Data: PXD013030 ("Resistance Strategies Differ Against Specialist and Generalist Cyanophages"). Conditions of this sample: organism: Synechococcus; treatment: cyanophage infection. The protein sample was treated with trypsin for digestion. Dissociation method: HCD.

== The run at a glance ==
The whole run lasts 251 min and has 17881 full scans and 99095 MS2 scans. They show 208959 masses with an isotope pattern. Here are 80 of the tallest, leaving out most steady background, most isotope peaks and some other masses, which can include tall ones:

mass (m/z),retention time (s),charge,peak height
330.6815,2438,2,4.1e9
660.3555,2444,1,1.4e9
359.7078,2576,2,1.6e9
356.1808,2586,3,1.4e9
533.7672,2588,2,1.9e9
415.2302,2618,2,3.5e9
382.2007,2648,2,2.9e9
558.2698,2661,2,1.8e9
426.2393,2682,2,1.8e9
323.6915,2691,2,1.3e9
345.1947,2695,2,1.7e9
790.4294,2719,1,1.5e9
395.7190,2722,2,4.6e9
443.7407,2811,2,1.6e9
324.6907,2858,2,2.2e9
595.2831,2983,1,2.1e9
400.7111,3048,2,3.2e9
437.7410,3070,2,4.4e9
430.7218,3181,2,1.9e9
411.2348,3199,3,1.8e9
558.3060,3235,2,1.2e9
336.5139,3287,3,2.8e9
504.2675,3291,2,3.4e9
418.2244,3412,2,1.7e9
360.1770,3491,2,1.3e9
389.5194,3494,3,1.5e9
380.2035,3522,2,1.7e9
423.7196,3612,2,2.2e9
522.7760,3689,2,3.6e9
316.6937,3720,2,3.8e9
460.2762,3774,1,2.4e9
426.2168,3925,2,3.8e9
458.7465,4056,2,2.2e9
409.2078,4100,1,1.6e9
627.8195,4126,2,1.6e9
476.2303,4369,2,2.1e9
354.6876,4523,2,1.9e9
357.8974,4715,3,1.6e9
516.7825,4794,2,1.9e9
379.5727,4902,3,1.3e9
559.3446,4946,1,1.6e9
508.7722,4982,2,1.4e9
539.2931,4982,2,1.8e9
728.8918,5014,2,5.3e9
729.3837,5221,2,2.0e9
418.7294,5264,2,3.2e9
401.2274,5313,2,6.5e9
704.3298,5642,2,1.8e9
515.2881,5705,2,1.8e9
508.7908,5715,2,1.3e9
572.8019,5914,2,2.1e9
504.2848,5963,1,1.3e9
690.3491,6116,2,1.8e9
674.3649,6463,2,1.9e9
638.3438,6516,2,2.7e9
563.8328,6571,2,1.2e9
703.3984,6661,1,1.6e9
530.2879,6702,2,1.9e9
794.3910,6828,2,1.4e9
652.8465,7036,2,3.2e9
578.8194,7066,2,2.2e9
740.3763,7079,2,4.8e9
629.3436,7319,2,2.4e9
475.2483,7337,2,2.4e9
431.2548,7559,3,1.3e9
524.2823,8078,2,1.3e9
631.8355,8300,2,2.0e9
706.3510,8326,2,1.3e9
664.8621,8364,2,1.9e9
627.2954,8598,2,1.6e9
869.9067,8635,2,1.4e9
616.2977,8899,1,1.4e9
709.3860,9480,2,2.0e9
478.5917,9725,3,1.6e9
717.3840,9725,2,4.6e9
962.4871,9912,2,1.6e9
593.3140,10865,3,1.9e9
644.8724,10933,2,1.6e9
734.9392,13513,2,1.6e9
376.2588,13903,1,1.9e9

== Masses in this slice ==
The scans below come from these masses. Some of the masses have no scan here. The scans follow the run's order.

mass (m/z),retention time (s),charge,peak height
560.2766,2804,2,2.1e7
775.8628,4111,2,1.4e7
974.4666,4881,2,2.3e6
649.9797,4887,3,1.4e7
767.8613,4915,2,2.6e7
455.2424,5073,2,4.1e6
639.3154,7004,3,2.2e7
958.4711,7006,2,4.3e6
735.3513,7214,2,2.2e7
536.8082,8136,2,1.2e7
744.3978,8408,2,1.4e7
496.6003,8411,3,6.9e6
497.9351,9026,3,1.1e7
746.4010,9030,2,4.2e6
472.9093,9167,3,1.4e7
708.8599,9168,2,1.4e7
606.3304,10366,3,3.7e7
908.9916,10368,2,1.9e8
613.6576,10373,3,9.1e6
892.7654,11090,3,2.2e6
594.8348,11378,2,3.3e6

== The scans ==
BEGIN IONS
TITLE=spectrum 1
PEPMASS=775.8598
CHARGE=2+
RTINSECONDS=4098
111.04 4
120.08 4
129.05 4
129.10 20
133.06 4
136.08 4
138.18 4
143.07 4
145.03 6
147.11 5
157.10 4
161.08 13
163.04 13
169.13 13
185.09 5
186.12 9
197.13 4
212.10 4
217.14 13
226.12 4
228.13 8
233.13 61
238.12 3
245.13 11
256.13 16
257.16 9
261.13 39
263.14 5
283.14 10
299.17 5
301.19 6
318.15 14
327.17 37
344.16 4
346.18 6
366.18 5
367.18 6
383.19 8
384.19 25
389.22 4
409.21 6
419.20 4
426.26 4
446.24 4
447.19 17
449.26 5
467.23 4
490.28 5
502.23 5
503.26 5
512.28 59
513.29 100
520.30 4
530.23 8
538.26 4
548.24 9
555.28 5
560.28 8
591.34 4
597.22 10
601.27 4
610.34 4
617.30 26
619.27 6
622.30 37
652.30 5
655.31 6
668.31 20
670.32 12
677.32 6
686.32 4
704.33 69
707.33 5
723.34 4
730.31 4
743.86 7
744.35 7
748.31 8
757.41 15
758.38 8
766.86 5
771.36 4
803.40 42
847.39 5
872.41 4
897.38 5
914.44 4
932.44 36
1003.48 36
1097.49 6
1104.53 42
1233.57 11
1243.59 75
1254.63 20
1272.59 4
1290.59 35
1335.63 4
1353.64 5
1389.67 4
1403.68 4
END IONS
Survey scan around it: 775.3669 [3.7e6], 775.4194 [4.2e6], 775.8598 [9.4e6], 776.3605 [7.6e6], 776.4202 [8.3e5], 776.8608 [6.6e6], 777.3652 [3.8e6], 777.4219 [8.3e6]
Annotated peaks: 129.10: y1-H2O, 147.11: y1, 197.13: b2-CH4SO, 233.13: a2, 257.16: y3-H2O, 261.13: b2, 318.15: b3, 344.16: y10-NH3++, 383.19: b4-CH4SO, 389.22: y5, 419.20: a4, 446.24: y6, 447.19: b4, 503.26: y7, 530.23: b5-H2O, 548.24: b5, 555.28: b6-CH4SO, 560.28: y8, 601.27: b6-H2O, 617.30: y9, 619.27: b6, 686.32: y10-H2O, 704.33: y10, 730.31: b7-H2O, 743.86: prec-CH4SO++, 748.31: b7, 766.86: prec-H2O++, 803.40: y11, 847.39: b8, 914.44: y12-H2O, 932.44: y12, 1003.48: y13, 1104.53: y14, 1233.57: y15, 1272.59: y16-H2O, 1290.59: y16, 1403.68: y17
Candidates:
1. M(ox)LGETAEVSGGGGGGGAK	99%

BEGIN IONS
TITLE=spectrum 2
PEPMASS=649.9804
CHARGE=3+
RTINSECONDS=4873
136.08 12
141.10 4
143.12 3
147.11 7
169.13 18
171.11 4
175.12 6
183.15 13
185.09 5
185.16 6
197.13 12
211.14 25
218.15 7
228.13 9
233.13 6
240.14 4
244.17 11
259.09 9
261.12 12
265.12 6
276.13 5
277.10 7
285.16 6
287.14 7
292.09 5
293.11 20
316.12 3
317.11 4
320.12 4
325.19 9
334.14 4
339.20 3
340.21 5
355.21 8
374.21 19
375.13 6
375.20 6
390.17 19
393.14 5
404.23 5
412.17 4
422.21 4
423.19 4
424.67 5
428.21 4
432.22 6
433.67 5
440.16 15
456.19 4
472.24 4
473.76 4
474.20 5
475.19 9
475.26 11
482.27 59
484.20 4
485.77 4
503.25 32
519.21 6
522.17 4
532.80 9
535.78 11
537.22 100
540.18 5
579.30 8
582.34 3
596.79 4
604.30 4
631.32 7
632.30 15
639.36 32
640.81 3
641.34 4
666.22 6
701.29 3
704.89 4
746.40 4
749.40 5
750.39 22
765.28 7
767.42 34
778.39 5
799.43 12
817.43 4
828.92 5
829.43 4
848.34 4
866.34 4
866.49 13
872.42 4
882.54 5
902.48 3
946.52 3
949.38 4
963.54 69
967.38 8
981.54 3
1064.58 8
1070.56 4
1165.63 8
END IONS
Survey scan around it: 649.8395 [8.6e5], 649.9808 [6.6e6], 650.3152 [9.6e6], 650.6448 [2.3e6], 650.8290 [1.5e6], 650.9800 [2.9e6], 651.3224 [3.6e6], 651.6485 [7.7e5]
Annotated peaks: 147.11: y1, 218.15: y2, 285.16: VQG internal, 292.09: b3, 325.19: PVQ internal, 355.21: y3, 375.13: b4-H2O, 393.14: b4, 473.76: y9-NH3++, 482.27: y9++, 522.17: b5-H2O, 532.80: y10++, 540.18: b5, 582.34: y5, 639.36: y6, 666.22: b7-H2O, 704.89: y14++, 746.40: y15-CH4SO++, 750.39: y7-NH3, 765.28: b8-H2O, 767.42: y7, 778.39: y15++, 828.92: y16++, 866.34: b9-H2O, 866.49: y8, 963.54: y9, 967.38: b10-H2O, 1064.58: y10, 1165.63: y11
Candidates:
1. GSM(ox)TM(ox)GSVTTPVQGNLHAK	99%

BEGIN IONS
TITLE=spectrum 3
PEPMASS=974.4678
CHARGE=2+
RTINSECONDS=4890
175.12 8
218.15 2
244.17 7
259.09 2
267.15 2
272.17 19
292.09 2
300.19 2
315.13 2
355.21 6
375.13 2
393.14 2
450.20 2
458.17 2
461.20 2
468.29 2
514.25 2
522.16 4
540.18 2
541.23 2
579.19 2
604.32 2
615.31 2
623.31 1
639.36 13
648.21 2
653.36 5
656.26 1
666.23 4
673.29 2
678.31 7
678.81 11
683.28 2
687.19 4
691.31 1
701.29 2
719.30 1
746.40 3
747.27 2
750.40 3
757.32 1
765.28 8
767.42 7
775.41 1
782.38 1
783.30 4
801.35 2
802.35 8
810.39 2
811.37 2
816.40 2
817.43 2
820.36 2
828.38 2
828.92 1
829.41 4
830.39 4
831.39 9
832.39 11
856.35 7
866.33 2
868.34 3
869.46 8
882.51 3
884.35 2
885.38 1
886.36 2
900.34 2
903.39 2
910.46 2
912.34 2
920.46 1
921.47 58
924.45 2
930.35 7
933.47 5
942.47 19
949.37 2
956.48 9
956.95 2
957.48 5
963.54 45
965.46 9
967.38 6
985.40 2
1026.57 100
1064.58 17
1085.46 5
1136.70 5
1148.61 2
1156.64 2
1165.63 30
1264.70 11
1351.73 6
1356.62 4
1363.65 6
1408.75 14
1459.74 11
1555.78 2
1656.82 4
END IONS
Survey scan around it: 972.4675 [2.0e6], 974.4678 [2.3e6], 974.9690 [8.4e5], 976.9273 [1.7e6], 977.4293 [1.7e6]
Same neutral mass as scan 2, at another charge and at about the same time. Shared peaks include that scan's y2, y3, y6, y7, y9, y10, y11 and y16++.
Annotated peaks: 218.15: y2, 292.09: b3, 355.21: y3, 375.13: b4-H2O, 393.14: b4, 468.29: y4, 522.16: b5-H2O, 540.18: b5, 579.19: b6-H2O, 639.36: y6, 666.23: b7-H2O, 719.30: b8-CH4SO, 765.28: b8-H2O, 767.42: y7, 783.30: b8, 828.92: y16++, 856.35: a9, 866.33: b9-H2O, 884.35: b9, 942.47: prec-CH4SO++, 963.54: y9, 965.46: prec-H2O++, 967.38: b10-H2O, 985.40: b10, 1064.58: y10, 1148.61: y11-NH3, 1165.63: y11, 1264.70: y12, 1351.73: y13, 1408.75: y14, 1555.78: y15, 1656.82: y16
Candidates:
1. GSM(ox)TM(ox)GSVTTPVQGNLHAK	99%

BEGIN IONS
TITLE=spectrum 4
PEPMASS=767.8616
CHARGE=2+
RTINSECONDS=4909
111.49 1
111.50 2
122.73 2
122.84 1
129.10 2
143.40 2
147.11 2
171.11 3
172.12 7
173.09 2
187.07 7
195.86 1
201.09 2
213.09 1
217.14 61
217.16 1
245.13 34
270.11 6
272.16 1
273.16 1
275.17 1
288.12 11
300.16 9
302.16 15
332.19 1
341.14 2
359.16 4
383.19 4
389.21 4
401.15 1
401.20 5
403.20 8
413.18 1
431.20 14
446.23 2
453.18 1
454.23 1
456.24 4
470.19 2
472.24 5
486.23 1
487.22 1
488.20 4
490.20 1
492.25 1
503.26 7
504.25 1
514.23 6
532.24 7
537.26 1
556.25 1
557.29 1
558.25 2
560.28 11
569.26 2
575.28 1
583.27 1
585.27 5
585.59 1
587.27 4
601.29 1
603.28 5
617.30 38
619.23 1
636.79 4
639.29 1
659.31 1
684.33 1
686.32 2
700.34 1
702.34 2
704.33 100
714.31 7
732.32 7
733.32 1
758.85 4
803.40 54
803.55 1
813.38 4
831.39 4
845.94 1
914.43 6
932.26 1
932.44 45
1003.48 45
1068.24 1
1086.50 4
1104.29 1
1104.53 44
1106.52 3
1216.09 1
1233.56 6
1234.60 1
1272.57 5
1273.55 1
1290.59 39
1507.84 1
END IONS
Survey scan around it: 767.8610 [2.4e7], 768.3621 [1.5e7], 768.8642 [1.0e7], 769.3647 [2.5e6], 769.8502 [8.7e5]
Compared with scan 1, this peptide measures about 16.00 Da lighter. Recurring here: scan 1's y9, y10, y11, y12, y13, y14, y15 and y16. Shifted by that mass: scan 1's b2 to 245.13, b3 to 302.16, b4 to 431.20, b5 to 532.24, b6 to 603.28.
Annotated peaks: 129.10: y1-H2O, 147.11: y1, 171.11: LG internal, 173.09: TA internal, 187.07: GE internal, 201.09: AE internal, 217.14: a2, 245.13: b2, 270.11: GET-H2O internal, 275.17: y3, 288.12: GET internal, 300.16: LGE internal, 302.16: b3, 332.19: y4, 359.16: GETA internal, 389.21: y5, 401.20: LGET internal, 403.20: a4, 431.20: b4, 446.23: y6, 486.23: y7-NH3, 503.26: y7, 514.23: b5-H2O, 532.24: b5, 560.28: y8, 575.28: a6, 585.27: b6-H2O, 603.28: b6, 617.30: y9, 636.79: y16-H2O++, 686.32: y10-H2O, 702.34: y17++, 704.33: y10, 714.31: b7-H2O, 732.32: b7, 758.85: prec-H2O++, 803.40: y11, 813.38: b8-H2O, 831.39: b8, 914.43: y12-H2O, 932.44: y12, 1003.48: y13, 1086.50: y14-H2O, 1104.53: y14, 1233.56: y15, 1272.57: y16-H2O, 1273.55: y16-NH3, 1290.59: y16
Candidates:
1. MLGETAEVSGGGGGGGAK	99%

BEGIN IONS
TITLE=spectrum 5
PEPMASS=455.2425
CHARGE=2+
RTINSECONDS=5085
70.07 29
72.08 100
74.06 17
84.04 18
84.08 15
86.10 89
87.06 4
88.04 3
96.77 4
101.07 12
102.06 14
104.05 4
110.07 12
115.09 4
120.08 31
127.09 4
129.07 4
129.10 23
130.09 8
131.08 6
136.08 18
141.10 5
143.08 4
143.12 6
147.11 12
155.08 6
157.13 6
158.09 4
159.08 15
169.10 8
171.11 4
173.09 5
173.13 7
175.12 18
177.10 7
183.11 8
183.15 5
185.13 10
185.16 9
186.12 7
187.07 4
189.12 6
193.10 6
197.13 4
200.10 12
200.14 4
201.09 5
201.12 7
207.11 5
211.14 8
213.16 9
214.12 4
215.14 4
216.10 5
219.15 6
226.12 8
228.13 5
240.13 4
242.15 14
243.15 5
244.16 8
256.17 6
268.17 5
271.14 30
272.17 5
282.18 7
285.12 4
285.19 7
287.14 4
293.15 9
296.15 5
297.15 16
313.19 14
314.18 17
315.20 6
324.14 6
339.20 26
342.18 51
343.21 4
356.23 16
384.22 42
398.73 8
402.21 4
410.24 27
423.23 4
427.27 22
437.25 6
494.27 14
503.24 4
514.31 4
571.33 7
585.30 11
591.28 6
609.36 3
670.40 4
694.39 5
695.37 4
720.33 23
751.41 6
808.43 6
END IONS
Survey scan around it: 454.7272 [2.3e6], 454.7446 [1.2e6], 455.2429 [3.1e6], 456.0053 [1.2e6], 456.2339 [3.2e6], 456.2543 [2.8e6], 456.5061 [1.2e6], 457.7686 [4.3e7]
Annotated peaks: 74.06: a1, 86.10: Imm-L/I, 120.08: Imm-F, 131.08: a2, 158.09: y1-NH3, 159.08: b2, 175.12: y1, 216.10: b3, 285.12: b4-H2O, 423.23: y3, 494.27: y4, 694.39: y6, 751.41: y7, 808.43: y8
Candidates:
1. TGGSIAFTR	85%

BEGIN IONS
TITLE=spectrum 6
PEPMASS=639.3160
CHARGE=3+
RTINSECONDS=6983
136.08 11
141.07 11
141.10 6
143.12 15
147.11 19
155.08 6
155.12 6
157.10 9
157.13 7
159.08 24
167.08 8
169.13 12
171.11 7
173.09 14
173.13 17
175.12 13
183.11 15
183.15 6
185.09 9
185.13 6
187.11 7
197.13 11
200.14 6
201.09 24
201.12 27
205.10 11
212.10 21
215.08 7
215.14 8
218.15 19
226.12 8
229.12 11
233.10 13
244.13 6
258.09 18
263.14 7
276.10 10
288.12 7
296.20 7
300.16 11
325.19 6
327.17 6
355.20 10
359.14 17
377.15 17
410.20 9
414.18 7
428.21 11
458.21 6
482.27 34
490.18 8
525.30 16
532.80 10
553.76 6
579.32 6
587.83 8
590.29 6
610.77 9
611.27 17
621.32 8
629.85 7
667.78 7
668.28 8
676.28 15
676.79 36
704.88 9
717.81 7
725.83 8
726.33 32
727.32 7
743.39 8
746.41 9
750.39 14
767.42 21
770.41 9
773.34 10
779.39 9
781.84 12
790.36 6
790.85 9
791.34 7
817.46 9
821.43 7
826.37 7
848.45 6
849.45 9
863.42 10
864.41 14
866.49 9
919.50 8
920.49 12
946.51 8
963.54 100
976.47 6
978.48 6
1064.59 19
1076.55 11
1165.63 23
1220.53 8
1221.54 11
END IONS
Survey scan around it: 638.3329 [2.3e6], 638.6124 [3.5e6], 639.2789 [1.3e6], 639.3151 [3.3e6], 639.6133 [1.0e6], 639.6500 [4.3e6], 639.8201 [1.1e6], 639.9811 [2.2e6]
Compared with scan 2, this peptide measures about 31.99 Da lighter. Recurring here: that scan's y7, y8, y9, y9++, y10, y10++, y11 and y14++.
Annotated peaks: 147.11: y1, 200.14: y2-H2O, 201.12: y2-NH3, 218.15: y2, 226.12: GSV-H2O internal, 244.13: GSV internal, 258.09: b3-H2O, 276.10: b3, 300.16: TTP internal, 325.19: PVQ internal, 355.20: y3, 359.14: b4-H2O, 377.15: b4, 482.27: y9++, 490.18: b5-H2O, 532.80: y10++, 704.88: y14++, 750.39: y7-NH3, 767.42: y7, 770.41: y15++, 849.45: y8-NH3, 866.49: y8, 946.51: y9-NH3, 963.54: y9, 1064.59: y10, 1165.63: y11
Candidates:
1. GSMTMGSVTTPVQGNLHAK	99%

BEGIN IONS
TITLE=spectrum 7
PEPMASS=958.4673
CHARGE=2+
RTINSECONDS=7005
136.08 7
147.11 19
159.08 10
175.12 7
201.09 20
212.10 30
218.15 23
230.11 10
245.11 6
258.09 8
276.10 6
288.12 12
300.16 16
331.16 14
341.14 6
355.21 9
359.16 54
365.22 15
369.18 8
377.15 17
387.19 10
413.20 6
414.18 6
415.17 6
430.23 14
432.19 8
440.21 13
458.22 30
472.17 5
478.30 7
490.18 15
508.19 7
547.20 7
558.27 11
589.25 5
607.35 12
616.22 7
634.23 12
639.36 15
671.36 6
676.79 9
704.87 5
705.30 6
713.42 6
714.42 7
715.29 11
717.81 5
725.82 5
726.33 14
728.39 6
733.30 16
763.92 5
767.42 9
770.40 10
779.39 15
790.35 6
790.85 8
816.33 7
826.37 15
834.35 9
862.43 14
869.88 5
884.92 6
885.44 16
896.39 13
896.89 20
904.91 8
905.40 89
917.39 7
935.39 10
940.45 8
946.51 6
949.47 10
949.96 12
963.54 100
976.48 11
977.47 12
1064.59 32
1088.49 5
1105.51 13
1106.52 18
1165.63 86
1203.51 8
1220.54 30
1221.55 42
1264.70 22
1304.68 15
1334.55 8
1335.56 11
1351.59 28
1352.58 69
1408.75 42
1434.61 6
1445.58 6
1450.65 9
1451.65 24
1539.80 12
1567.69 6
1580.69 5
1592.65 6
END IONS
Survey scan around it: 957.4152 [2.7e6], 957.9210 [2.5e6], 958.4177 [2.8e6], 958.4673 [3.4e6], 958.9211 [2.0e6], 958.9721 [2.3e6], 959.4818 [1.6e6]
The same neutral mass as scan 6, at another charge and at about the same time. The peaks in common include that scan's y2, y3, y7, y9, y10, y11, y14++ and y15++.
Annotated peaks: 147.11: y1, 218.15: y2, 258.09: b3-H2O, 276.10: b3, 300.16: TTP internal, 355.21: y3, 377.15: b4, 490.18: b5-H2O, 508.19: b5, 547.20: b6-H2O, 634.23: b7-H2O, 639.36: y6, 704.87: y14++, 733.30: b8-H2O, 767.42: y7, 770.40: y15++, 834.35: b9-H2O, 935.39: b10-H2O, 946.51: y9-NH3, 949.47: prec-H2O++, 949.96: prec-NH3++, 963.54: y9, 1064.59: y10, 1165.63: y11, 1264.70: y12, 1408.75: y14, 1539.80: y15
Candidates:
1. GSMTMGSVTTPVQGNLHAK	99%

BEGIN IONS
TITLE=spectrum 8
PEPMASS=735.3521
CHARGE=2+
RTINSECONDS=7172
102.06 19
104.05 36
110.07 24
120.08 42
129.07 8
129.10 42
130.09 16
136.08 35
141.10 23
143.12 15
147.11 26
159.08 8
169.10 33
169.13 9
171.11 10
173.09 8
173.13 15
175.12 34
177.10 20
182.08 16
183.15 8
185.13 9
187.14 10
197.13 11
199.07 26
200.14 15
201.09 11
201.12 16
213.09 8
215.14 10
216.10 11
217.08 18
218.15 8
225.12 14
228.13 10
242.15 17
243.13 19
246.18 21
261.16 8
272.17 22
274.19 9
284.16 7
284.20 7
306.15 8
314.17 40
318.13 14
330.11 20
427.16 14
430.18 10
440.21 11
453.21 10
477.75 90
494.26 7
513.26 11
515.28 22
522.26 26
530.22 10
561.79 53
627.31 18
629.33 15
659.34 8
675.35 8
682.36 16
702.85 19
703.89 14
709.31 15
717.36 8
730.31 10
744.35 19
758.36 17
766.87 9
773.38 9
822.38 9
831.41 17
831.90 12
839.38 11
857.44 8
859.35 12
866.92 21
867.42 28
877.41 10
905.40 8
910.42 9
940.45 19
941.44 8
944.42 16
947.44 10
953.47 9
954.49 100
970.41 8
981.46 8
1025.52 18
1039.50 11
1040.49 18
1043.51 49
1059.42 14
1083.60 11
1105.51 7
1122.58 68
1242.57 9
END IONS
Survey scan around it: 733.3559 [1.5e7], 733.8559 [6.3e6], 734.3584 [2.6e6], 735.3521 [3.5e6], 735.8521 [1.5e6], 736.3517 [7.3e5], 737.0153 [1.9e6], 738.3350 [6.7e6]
Annotated peaks: no ion series assigned
Candidates: no peptide assigned

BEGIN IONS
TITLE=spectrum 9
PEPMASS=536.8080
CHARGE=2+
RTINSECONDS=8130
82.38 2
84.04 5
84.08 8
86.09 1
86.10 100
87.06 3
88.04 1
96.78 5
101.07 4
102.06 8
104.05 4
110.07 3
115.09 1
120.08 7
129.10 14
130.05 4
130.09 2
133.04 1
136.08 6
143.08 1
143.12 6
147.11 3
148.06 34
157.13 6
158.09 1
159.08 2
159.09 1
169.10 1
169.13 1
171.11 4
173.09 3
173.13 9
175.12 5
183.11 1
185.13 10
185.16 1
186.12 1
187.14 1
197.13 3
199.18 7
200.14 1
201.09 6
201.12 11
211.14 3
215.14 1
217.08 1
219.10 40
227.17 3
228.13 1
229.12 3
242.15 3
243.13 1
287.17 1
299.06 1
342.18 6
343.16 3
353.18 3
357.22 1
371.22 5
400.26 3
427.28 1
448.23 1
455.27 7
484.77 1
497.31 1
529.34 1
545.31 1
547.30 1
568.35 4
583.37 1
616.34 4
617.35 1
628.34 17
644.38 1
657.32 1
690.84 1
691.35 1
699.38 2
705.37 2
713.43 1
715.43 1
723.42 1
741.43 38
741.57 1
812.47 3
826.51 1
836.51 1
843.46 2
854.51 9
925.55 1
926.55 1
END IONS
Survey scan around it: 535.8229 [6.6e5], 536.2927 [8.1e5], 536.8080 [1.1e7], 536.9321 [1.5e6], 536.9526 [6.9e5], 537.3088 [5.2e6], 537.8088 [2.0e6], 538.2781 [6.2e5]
Annotated peaks: 84.04: Imm-E-H2O, 84.08: Imm-K-NH3, 86.10: Imm-L/I, 102.06: Imm-E, 104.05: Imm-M, 130.05: y1-H2O, 148.06: y1, 157.13: IA-CO internal, 159.08: b2, 185.13: IA internal, 186.12: GK internal, 199.18: II-CO internal, 201.09: y2-H2O, 211.14: PL internal, 219.10: y2, 227.17: II internal, 287.17: b3, 342.18: PLM internal, 371.22: b7++, 455.27: PLMI internal, 497.31: b5, 568.35: PLMII internal, 628.34: b6, 713.43: a7, 723.42: b7-H2O, 741.43: b7, 836.51: b8-H2O, 854.51: b8, 925.55: b9, 926.55: b9 isotope
Candidates:
1. TGKPLMIIAE	99%

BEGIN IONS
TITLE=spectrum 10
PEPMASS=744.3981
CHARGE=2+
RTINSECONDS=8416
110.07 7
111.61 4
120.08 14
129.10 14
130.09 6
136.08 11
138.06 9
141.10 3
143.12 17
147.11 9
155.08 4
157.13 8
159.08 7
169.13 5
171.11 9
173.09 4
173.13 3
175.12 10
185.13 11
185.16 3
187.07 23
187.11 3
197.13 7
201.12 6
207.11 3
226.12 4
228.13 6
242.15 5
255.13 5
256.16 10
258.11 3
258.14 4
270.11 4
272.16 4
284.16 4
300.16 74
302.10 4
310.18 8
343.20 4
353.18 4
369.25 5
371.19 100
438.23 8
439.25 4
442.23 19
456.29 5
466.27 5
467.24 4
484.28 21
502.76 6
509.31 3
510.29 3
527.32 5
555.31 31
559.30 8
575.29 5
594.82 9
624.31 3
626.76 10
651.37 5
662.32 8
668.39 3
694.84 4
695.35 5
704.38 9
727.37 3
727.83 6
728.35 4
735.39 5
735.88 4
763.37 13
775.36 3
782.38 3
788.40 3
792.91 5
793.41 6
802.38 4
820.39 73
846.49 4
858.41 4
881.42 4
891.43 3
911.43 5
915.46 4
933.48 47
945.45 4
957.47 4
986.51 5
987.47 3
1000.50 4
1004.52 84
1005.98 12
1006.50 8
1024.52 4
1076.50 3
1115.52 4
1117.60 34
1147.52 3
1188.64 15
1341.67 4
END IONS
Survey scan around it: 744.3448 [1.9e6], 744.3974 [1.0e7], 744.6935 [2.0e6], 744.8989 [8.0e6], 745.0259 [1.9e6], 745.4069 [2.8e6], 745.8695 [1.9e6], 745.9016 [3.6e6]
Annotated peaks: 110.07: Imm-H, 129.10: y1-H2O, 130.09: y1-NH3, 136.08: Imm-Y, 143.12: IG-CO internal, 147.11: y1, 157.13: AL-CO internal, 159.08: a2, 171.11: IG internal, 185.13: AL internal, 187.07: b2, 242.15: AIG internal, 256.16: ALA internal, 272.16: a3, 300.16: b3, 310.18: y2, 343.20: a4, 353.18: b4-H2O, 369.25: ALAI internal, 371.19: b4, 466.27: b5-H2O, 467.24: y9++, 484.28: b5, 502.76: y10++, 527.32: a6, 555.31: b6, 559.30: y11++, 575.29: y5, 594.82: y12++, 651.37: y13++, 662.32: y6, 668.39: b7, 735.39: prec-H2O++, 735.88: prec-NH3++, 763.37: y7, 802.38: y8-H2O, 820.39: y8, 915.46: y9-H2O, 933.48: y9, 986.51: y10-H2O, 1004.52: y10, 1117.60: y11, 1188.64: y12, 1341.67: b14
Candidates:
1. DALAIAIGTSHGAYK	99%

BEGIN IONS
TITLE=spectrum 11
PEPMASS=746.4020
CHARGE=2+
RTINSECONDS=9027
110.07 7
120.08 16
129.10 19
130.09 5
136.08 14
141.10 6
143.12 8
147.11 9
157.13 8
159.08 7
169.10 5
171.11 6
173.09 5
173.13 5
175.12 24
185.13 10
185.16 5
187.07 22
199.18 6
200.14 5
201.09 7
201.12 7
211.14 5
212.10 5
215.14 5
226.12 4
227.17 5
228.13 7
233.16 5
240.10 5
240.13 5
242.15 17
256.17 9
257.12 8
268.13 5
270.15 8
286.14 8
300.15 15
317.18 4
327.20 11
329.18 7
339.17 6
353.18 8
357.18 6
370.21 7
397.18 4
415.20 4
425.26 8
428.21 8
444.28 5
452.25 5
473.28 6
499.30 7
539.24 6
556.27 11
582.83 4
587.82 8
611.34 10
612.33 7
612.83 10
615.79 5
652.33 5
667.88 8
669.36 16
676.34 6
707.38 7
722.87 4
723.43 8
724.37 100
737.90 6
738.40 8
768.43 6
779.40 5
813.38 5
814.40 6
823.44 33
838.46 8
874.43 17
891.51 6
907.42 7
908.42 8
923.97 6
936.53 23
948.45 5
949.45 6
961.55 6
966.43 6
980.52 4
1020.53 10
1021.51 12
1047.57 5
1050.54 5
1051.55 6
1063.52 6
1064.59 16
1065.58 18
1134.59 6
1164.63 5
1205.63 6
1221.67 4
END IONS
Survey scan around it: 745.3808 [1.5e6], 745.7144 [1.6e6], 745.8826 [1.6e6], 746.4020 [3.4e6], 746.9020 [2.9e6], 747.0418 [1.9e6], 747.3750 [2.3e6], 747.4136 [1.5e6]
Annotated peaks: 110.07: Imm-H, 159.08: a2, 175.12: y1, 187.07: b2, 300.15: b3, 370.21: LQQ internal, 425.26: y3, 428.21: b4, 539.24: b5-NH3, 556.27: b5, 587.82: y10-H2O++, 652.33: b6-NH3, 669.36: b6, 724.37: y6, 768.43: b7, 823.44: y7, 936.53: y8, 1064.59: y9, 1065.58: y9 isotope
Candidates:
1. DALQQLVPSDLHR	99%

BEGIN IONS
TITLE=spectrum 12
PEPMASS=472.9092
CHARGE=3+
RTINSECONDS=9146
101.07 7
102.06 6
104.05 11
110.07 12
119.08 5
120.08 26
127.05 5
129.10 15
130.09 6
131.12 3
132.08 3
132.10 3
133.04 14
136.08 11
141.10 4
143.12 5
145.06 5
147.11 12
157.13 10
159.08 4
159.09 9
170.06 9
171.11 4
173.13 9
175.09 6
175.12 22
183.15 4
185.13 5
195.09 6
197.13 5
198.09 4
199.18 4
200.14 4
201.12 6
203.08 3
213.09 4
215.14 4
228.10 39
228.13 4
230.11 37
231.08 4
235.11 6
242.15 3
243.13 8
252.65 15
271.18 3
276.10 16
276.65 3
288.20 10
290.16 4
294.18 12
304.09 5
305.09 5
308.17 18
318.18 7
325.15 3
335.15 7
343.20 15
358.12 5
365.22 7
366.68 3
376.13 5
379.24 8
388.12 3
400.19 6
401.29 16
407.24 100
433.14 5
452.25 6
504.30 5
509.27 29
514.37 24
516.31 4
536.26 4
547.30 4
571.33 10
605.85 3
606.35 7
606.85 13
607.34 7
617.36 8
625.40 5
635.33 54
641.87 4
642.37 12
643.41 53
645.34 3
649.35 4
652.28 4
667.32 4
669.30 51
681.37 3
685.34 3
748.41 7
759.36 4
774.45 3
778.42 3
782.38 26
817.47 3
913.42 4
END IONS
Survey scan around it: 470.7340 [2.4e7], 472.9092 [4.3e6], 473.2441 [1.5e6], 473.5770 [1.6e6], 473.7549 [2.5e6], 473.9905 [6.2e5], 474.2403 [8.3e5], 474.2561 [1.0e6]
Annotated peaks: 104.05: Imm-M, 110.07: Imm-H, 120.08: Imm-F, 127.05: GS-H2O internal, 129.10: y1-H2O, 130.09: y1-NH3, 133.04: Imm-C(cam), 143.12: GL-CO internal, 145.06: GS internal, 147.11: y1, 159.08: SA internal, 171.11: GL internal, 197.13: VP internal, 252.65: b5++, 290.16: b3-H2O, 294.18: y2, 305.09: C(cam)GS internal, 308.17: b3, 335.15: y6++, 365.22: y3, 376.13: C(cam)GSA internal, 379.24: a4, 407.24: b4, 452.25: y4, 504.30: b5, 509.27: y5, 635.33: b6, 652.28: y6-NH3, 669.30: y6, 748.41: b7, 782.38: y7, 913.42: y8
Candidates:
1. HGLVPMLC(cam)GSAFK	99%

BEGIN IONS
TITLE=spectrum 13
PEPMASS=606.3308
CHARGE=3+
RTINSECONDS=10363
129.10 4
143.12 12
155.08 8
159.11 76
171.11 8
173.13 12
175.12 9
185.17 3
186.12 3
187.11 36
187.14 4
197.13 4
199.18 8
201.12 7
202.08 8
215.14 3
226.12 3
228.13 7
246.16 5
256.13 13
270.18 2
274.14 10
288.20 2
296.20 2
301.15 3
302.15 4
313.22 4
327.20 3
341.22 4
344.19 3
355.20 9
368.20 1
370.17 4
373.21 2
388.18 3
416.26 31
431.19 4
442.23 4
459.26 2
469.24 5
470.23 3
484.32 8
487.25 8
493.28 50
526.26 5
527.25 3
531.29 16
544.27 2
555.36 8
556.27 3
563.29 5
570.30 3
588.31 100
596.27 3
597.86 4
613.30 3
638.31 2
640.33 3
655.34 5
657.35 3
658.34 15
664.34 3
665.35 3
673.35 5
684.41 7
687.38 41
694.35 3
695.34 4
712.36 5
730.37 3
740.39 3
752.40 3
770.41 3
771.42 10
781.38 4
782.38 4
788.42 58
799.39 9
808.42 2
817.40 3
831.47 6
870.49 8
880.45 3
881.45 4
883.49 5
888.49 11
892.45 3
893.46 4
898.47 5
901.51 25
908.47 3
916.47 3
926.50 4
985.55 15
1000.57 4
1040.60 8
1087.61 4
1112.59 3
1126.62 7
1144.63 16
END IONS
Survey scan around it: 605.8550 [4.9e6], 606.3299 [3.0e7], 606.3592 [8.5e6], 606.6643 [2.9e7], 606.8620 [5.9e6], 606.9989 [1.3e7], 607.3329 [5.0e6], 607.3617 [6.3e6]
Annotated peaks: 143.12: GI-CO internal, 159.11: a2, 171.11: GI internal, 173.13: TV-CO internal, 175.12: y1, 187.11: b2, 187.14: LT-CO internal, 197.13: LT-H2O internal, 201.12: TV internal, 202.08: SN internal, 215.14: LT internal, 246.16: y2, 256.13: b3-H2O, 274.14: b3, 301.15: VSN internal, 344.19: y7++, 355.20: b4-H2O, 373.21: b4, 388.18: SVSN internal, 416.26: y4, 442.23: b5-H2O, 531.29: y5, 556.27: b6-H2O, 570.30: y6-H2O, 588.31: y6, 655.34: b7-H2O, 673.35: b7, 687.38: y7, 712.36: b8-H2O, 730.37: b8, 770.41: y8-H2O, 788.42: y8, 799.39: b9-H2O, 817.40: b9, 883.49: y9-H2O, 898.47: b10-H2O, 901.51: y9, 916.47: b10, 1000.57: y10, 1087.61: y11, 1112.59: b12-H2O, 1126.62: y12-H2O, 1144.63: y12
Candidates:
1. SVSVSNVGSVLTVGDGIAR	99%

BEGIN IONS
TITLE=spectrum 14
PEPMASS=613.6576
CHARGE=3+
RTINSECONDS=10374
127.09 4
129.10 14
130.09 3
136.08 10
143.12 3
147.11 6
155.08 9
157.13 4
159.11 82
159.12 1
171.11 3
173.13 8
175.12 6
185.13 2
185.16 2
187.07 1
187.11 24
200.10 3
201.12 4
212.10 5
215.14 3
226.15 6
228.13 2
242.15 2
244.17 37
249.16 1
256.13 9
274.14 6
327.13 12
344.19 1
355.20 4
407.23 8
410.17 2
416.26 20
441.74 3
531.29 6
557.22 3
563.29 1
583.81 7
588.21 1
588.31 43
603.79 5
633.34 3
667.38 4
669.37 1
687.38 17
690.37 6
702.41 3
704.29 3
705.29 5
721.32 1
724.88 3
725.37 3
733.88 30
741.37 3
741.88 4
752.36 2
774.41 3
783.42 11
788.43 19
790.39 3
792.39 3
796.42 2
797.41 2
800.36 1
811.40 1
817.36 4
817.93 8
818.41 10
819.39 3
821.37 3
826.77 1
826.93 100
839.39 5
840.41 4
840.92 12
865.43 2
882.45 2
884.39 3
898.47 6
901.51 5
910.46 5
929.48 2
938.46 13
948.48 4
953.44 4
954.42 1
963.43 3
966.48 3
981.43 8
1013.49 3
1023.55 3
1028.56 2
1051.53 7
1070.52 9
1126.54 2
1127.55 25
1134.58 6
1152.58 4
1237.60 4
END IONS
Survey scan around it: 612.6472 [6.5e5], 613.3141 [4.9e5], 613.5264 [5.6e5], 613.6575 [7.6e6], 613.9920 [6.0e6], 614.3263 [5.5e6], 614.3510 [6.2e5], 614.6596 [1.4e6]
Annotated peaks: no ion series assigned
Candidates: none found

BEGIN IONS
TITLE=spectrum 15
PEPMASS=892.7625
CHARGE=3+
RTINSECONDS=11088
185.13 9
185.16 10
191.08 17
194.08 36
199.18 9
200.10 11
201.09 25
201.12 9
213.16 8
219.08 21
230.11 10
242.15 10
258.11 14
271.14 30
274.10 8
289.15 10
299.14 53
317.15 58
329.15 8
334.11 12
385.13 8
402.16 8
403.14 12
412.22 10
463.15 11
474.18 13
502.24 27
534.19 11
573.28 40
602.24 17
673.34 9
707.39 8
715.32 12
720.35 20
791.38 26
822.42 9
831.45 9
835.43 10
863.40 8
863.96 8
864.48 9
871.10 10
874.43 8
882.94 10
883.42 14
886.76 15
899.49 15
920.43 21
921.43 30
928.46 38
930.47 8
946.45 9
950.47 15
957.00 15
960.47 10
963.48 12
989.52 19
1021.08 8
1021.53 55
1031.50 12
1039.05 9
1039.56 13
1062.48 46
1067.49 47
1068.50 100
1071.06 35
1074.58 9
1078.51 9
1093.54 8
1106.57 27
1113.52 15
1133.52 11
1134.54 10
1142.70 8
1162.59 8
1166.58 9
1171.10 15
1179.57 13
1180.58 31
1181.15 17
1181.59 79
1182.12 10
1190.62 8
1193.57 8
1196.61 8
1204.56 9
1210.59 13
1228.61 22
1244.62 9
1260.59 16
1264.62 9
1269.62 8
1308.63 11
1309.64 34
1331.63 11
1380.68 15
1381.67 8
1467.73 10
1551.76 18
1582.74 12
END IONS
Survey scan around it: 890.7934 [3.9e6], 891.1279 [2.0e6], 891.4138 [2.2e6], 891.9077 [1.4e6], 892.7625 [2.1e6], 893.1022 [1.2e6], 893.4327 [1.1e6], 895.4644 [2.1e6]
Annotated peaks: 201.12: y2-NH3, 230.11: a2, 258.11: b2, 329.15: b3, 673.34: b11++, 835.43: y8, 886.76: prec-H2O+++, 921.43: b15++, 928.46: y16++, 950.47: y9, 1113.52: y10, 1260.59: y11, 1331.63: y12
Candidates:
1. QEAYESIPEK(cam)LAFYDYVGNSPAK	25%
2. QEAYESIPE(cam)KLAFYDYVGNSPAK	10%
The site of the modification is ambiguous.

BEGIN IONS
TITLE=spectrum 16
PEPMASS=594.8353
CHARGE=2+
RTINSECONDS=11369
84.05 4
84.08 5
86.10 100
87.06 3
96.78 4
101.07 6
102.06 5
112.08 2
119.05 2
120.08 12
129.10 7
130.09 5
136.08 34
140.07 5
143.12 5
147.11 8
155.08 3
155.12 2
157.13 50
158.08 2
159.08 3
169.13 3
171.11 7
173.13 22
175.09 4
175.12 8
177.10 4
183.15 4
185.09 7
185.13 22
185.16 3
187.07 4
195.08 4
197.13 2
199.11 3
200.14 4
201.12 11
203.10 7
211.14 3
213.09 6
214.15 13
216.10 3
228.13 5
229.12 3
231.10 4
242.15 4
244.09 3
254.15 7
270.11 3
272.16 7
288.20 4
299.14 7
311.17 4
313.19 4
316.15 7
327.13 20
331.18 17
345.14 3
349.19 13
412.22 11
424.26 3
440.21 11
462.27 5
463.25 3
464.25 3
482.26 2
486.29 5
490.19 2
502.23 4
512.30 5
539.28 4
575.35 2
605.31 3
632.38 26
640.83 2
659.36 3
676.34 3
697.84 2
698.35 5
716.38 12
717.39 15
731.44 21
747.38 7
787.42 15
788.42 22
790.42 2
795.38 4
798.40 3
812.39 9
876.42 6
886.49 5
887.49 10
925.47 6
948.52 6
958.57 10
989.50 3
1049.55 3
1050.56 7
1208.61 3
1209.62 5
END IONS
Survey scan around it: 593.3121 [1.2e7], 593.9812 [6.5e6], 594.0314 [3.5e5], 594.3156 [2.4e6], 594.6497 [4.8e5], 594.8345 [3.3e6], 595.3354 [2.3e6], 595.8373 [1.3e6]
Annotated peaks: 84.05: Imm-E-H2O, 84.08: Imm-K-NH3, 86.10: Imm-L/I, 102.06: a1, 129.10: y1-H2O, 130.09: y1-NH3, 147.11: y1, 203.10: a2, 213.09: b2-H2O, 216.10: TGG internal, 228.13: GGL internal, 231.10: b2, 270.11: b3-H2O, 327.13: b4-H2O, 331.18: y2-H2O, 345.14: b4, 349.19: y2, 440.21: b5-H2O, 462.27: y3, 539.28: b6-H2O, 575.35: y4, 632.38: y5, 731.44: y6, 958.57: y9
Candidates:
1. ETGGLVGLIW(ox)K	90%

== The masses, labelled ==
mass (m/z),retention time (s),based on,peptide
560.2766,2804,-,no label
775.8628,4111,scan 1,M(ox)LGETAEVSGGGGGGGAK
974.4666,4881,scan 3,GSM(ox)TM(ox)GSVTTPVQGNLHAK
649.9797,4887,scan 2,GSM(ox)TM(ox)GSVTTPVQGNLHAK
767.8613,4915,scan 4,MLGETAEVSGGGGGGGAK
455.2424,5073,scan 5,TGGSIAFTR
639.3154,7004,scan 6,GSMTMGSVTTPVQGNLHAK
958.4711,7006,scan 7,GSMTMGSVTTPVQGNLHAK
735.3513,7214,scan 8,no label
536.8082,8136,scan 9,TGKPLMIIAE
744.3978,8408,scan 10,DALAIAIGTSHGAYK
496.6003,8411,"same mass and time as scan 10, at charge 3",DALAIAIGTSHGAYK
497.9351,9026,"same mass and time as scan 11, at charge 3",DALQQLVPSDLHR
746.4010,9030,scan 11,DALQQLVPSDLHR
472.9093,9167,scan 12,HGLVPMLC(cam)GSAFK
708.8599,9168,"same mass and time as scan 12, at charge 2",HGLVPMLC(cam)GSAFK
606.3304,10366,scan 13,SVSVSNVGSVLTVGDGIAR
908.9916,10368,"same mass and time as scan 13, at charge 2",SVSVSNVGSVLTVGDGIAR
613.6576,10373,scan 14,no label
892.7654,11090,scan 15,QEAYESIPEK(cam)LAFYDYVGNSPAK (only a guess)
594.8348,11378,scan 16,ETGGLVGLIW(ox)K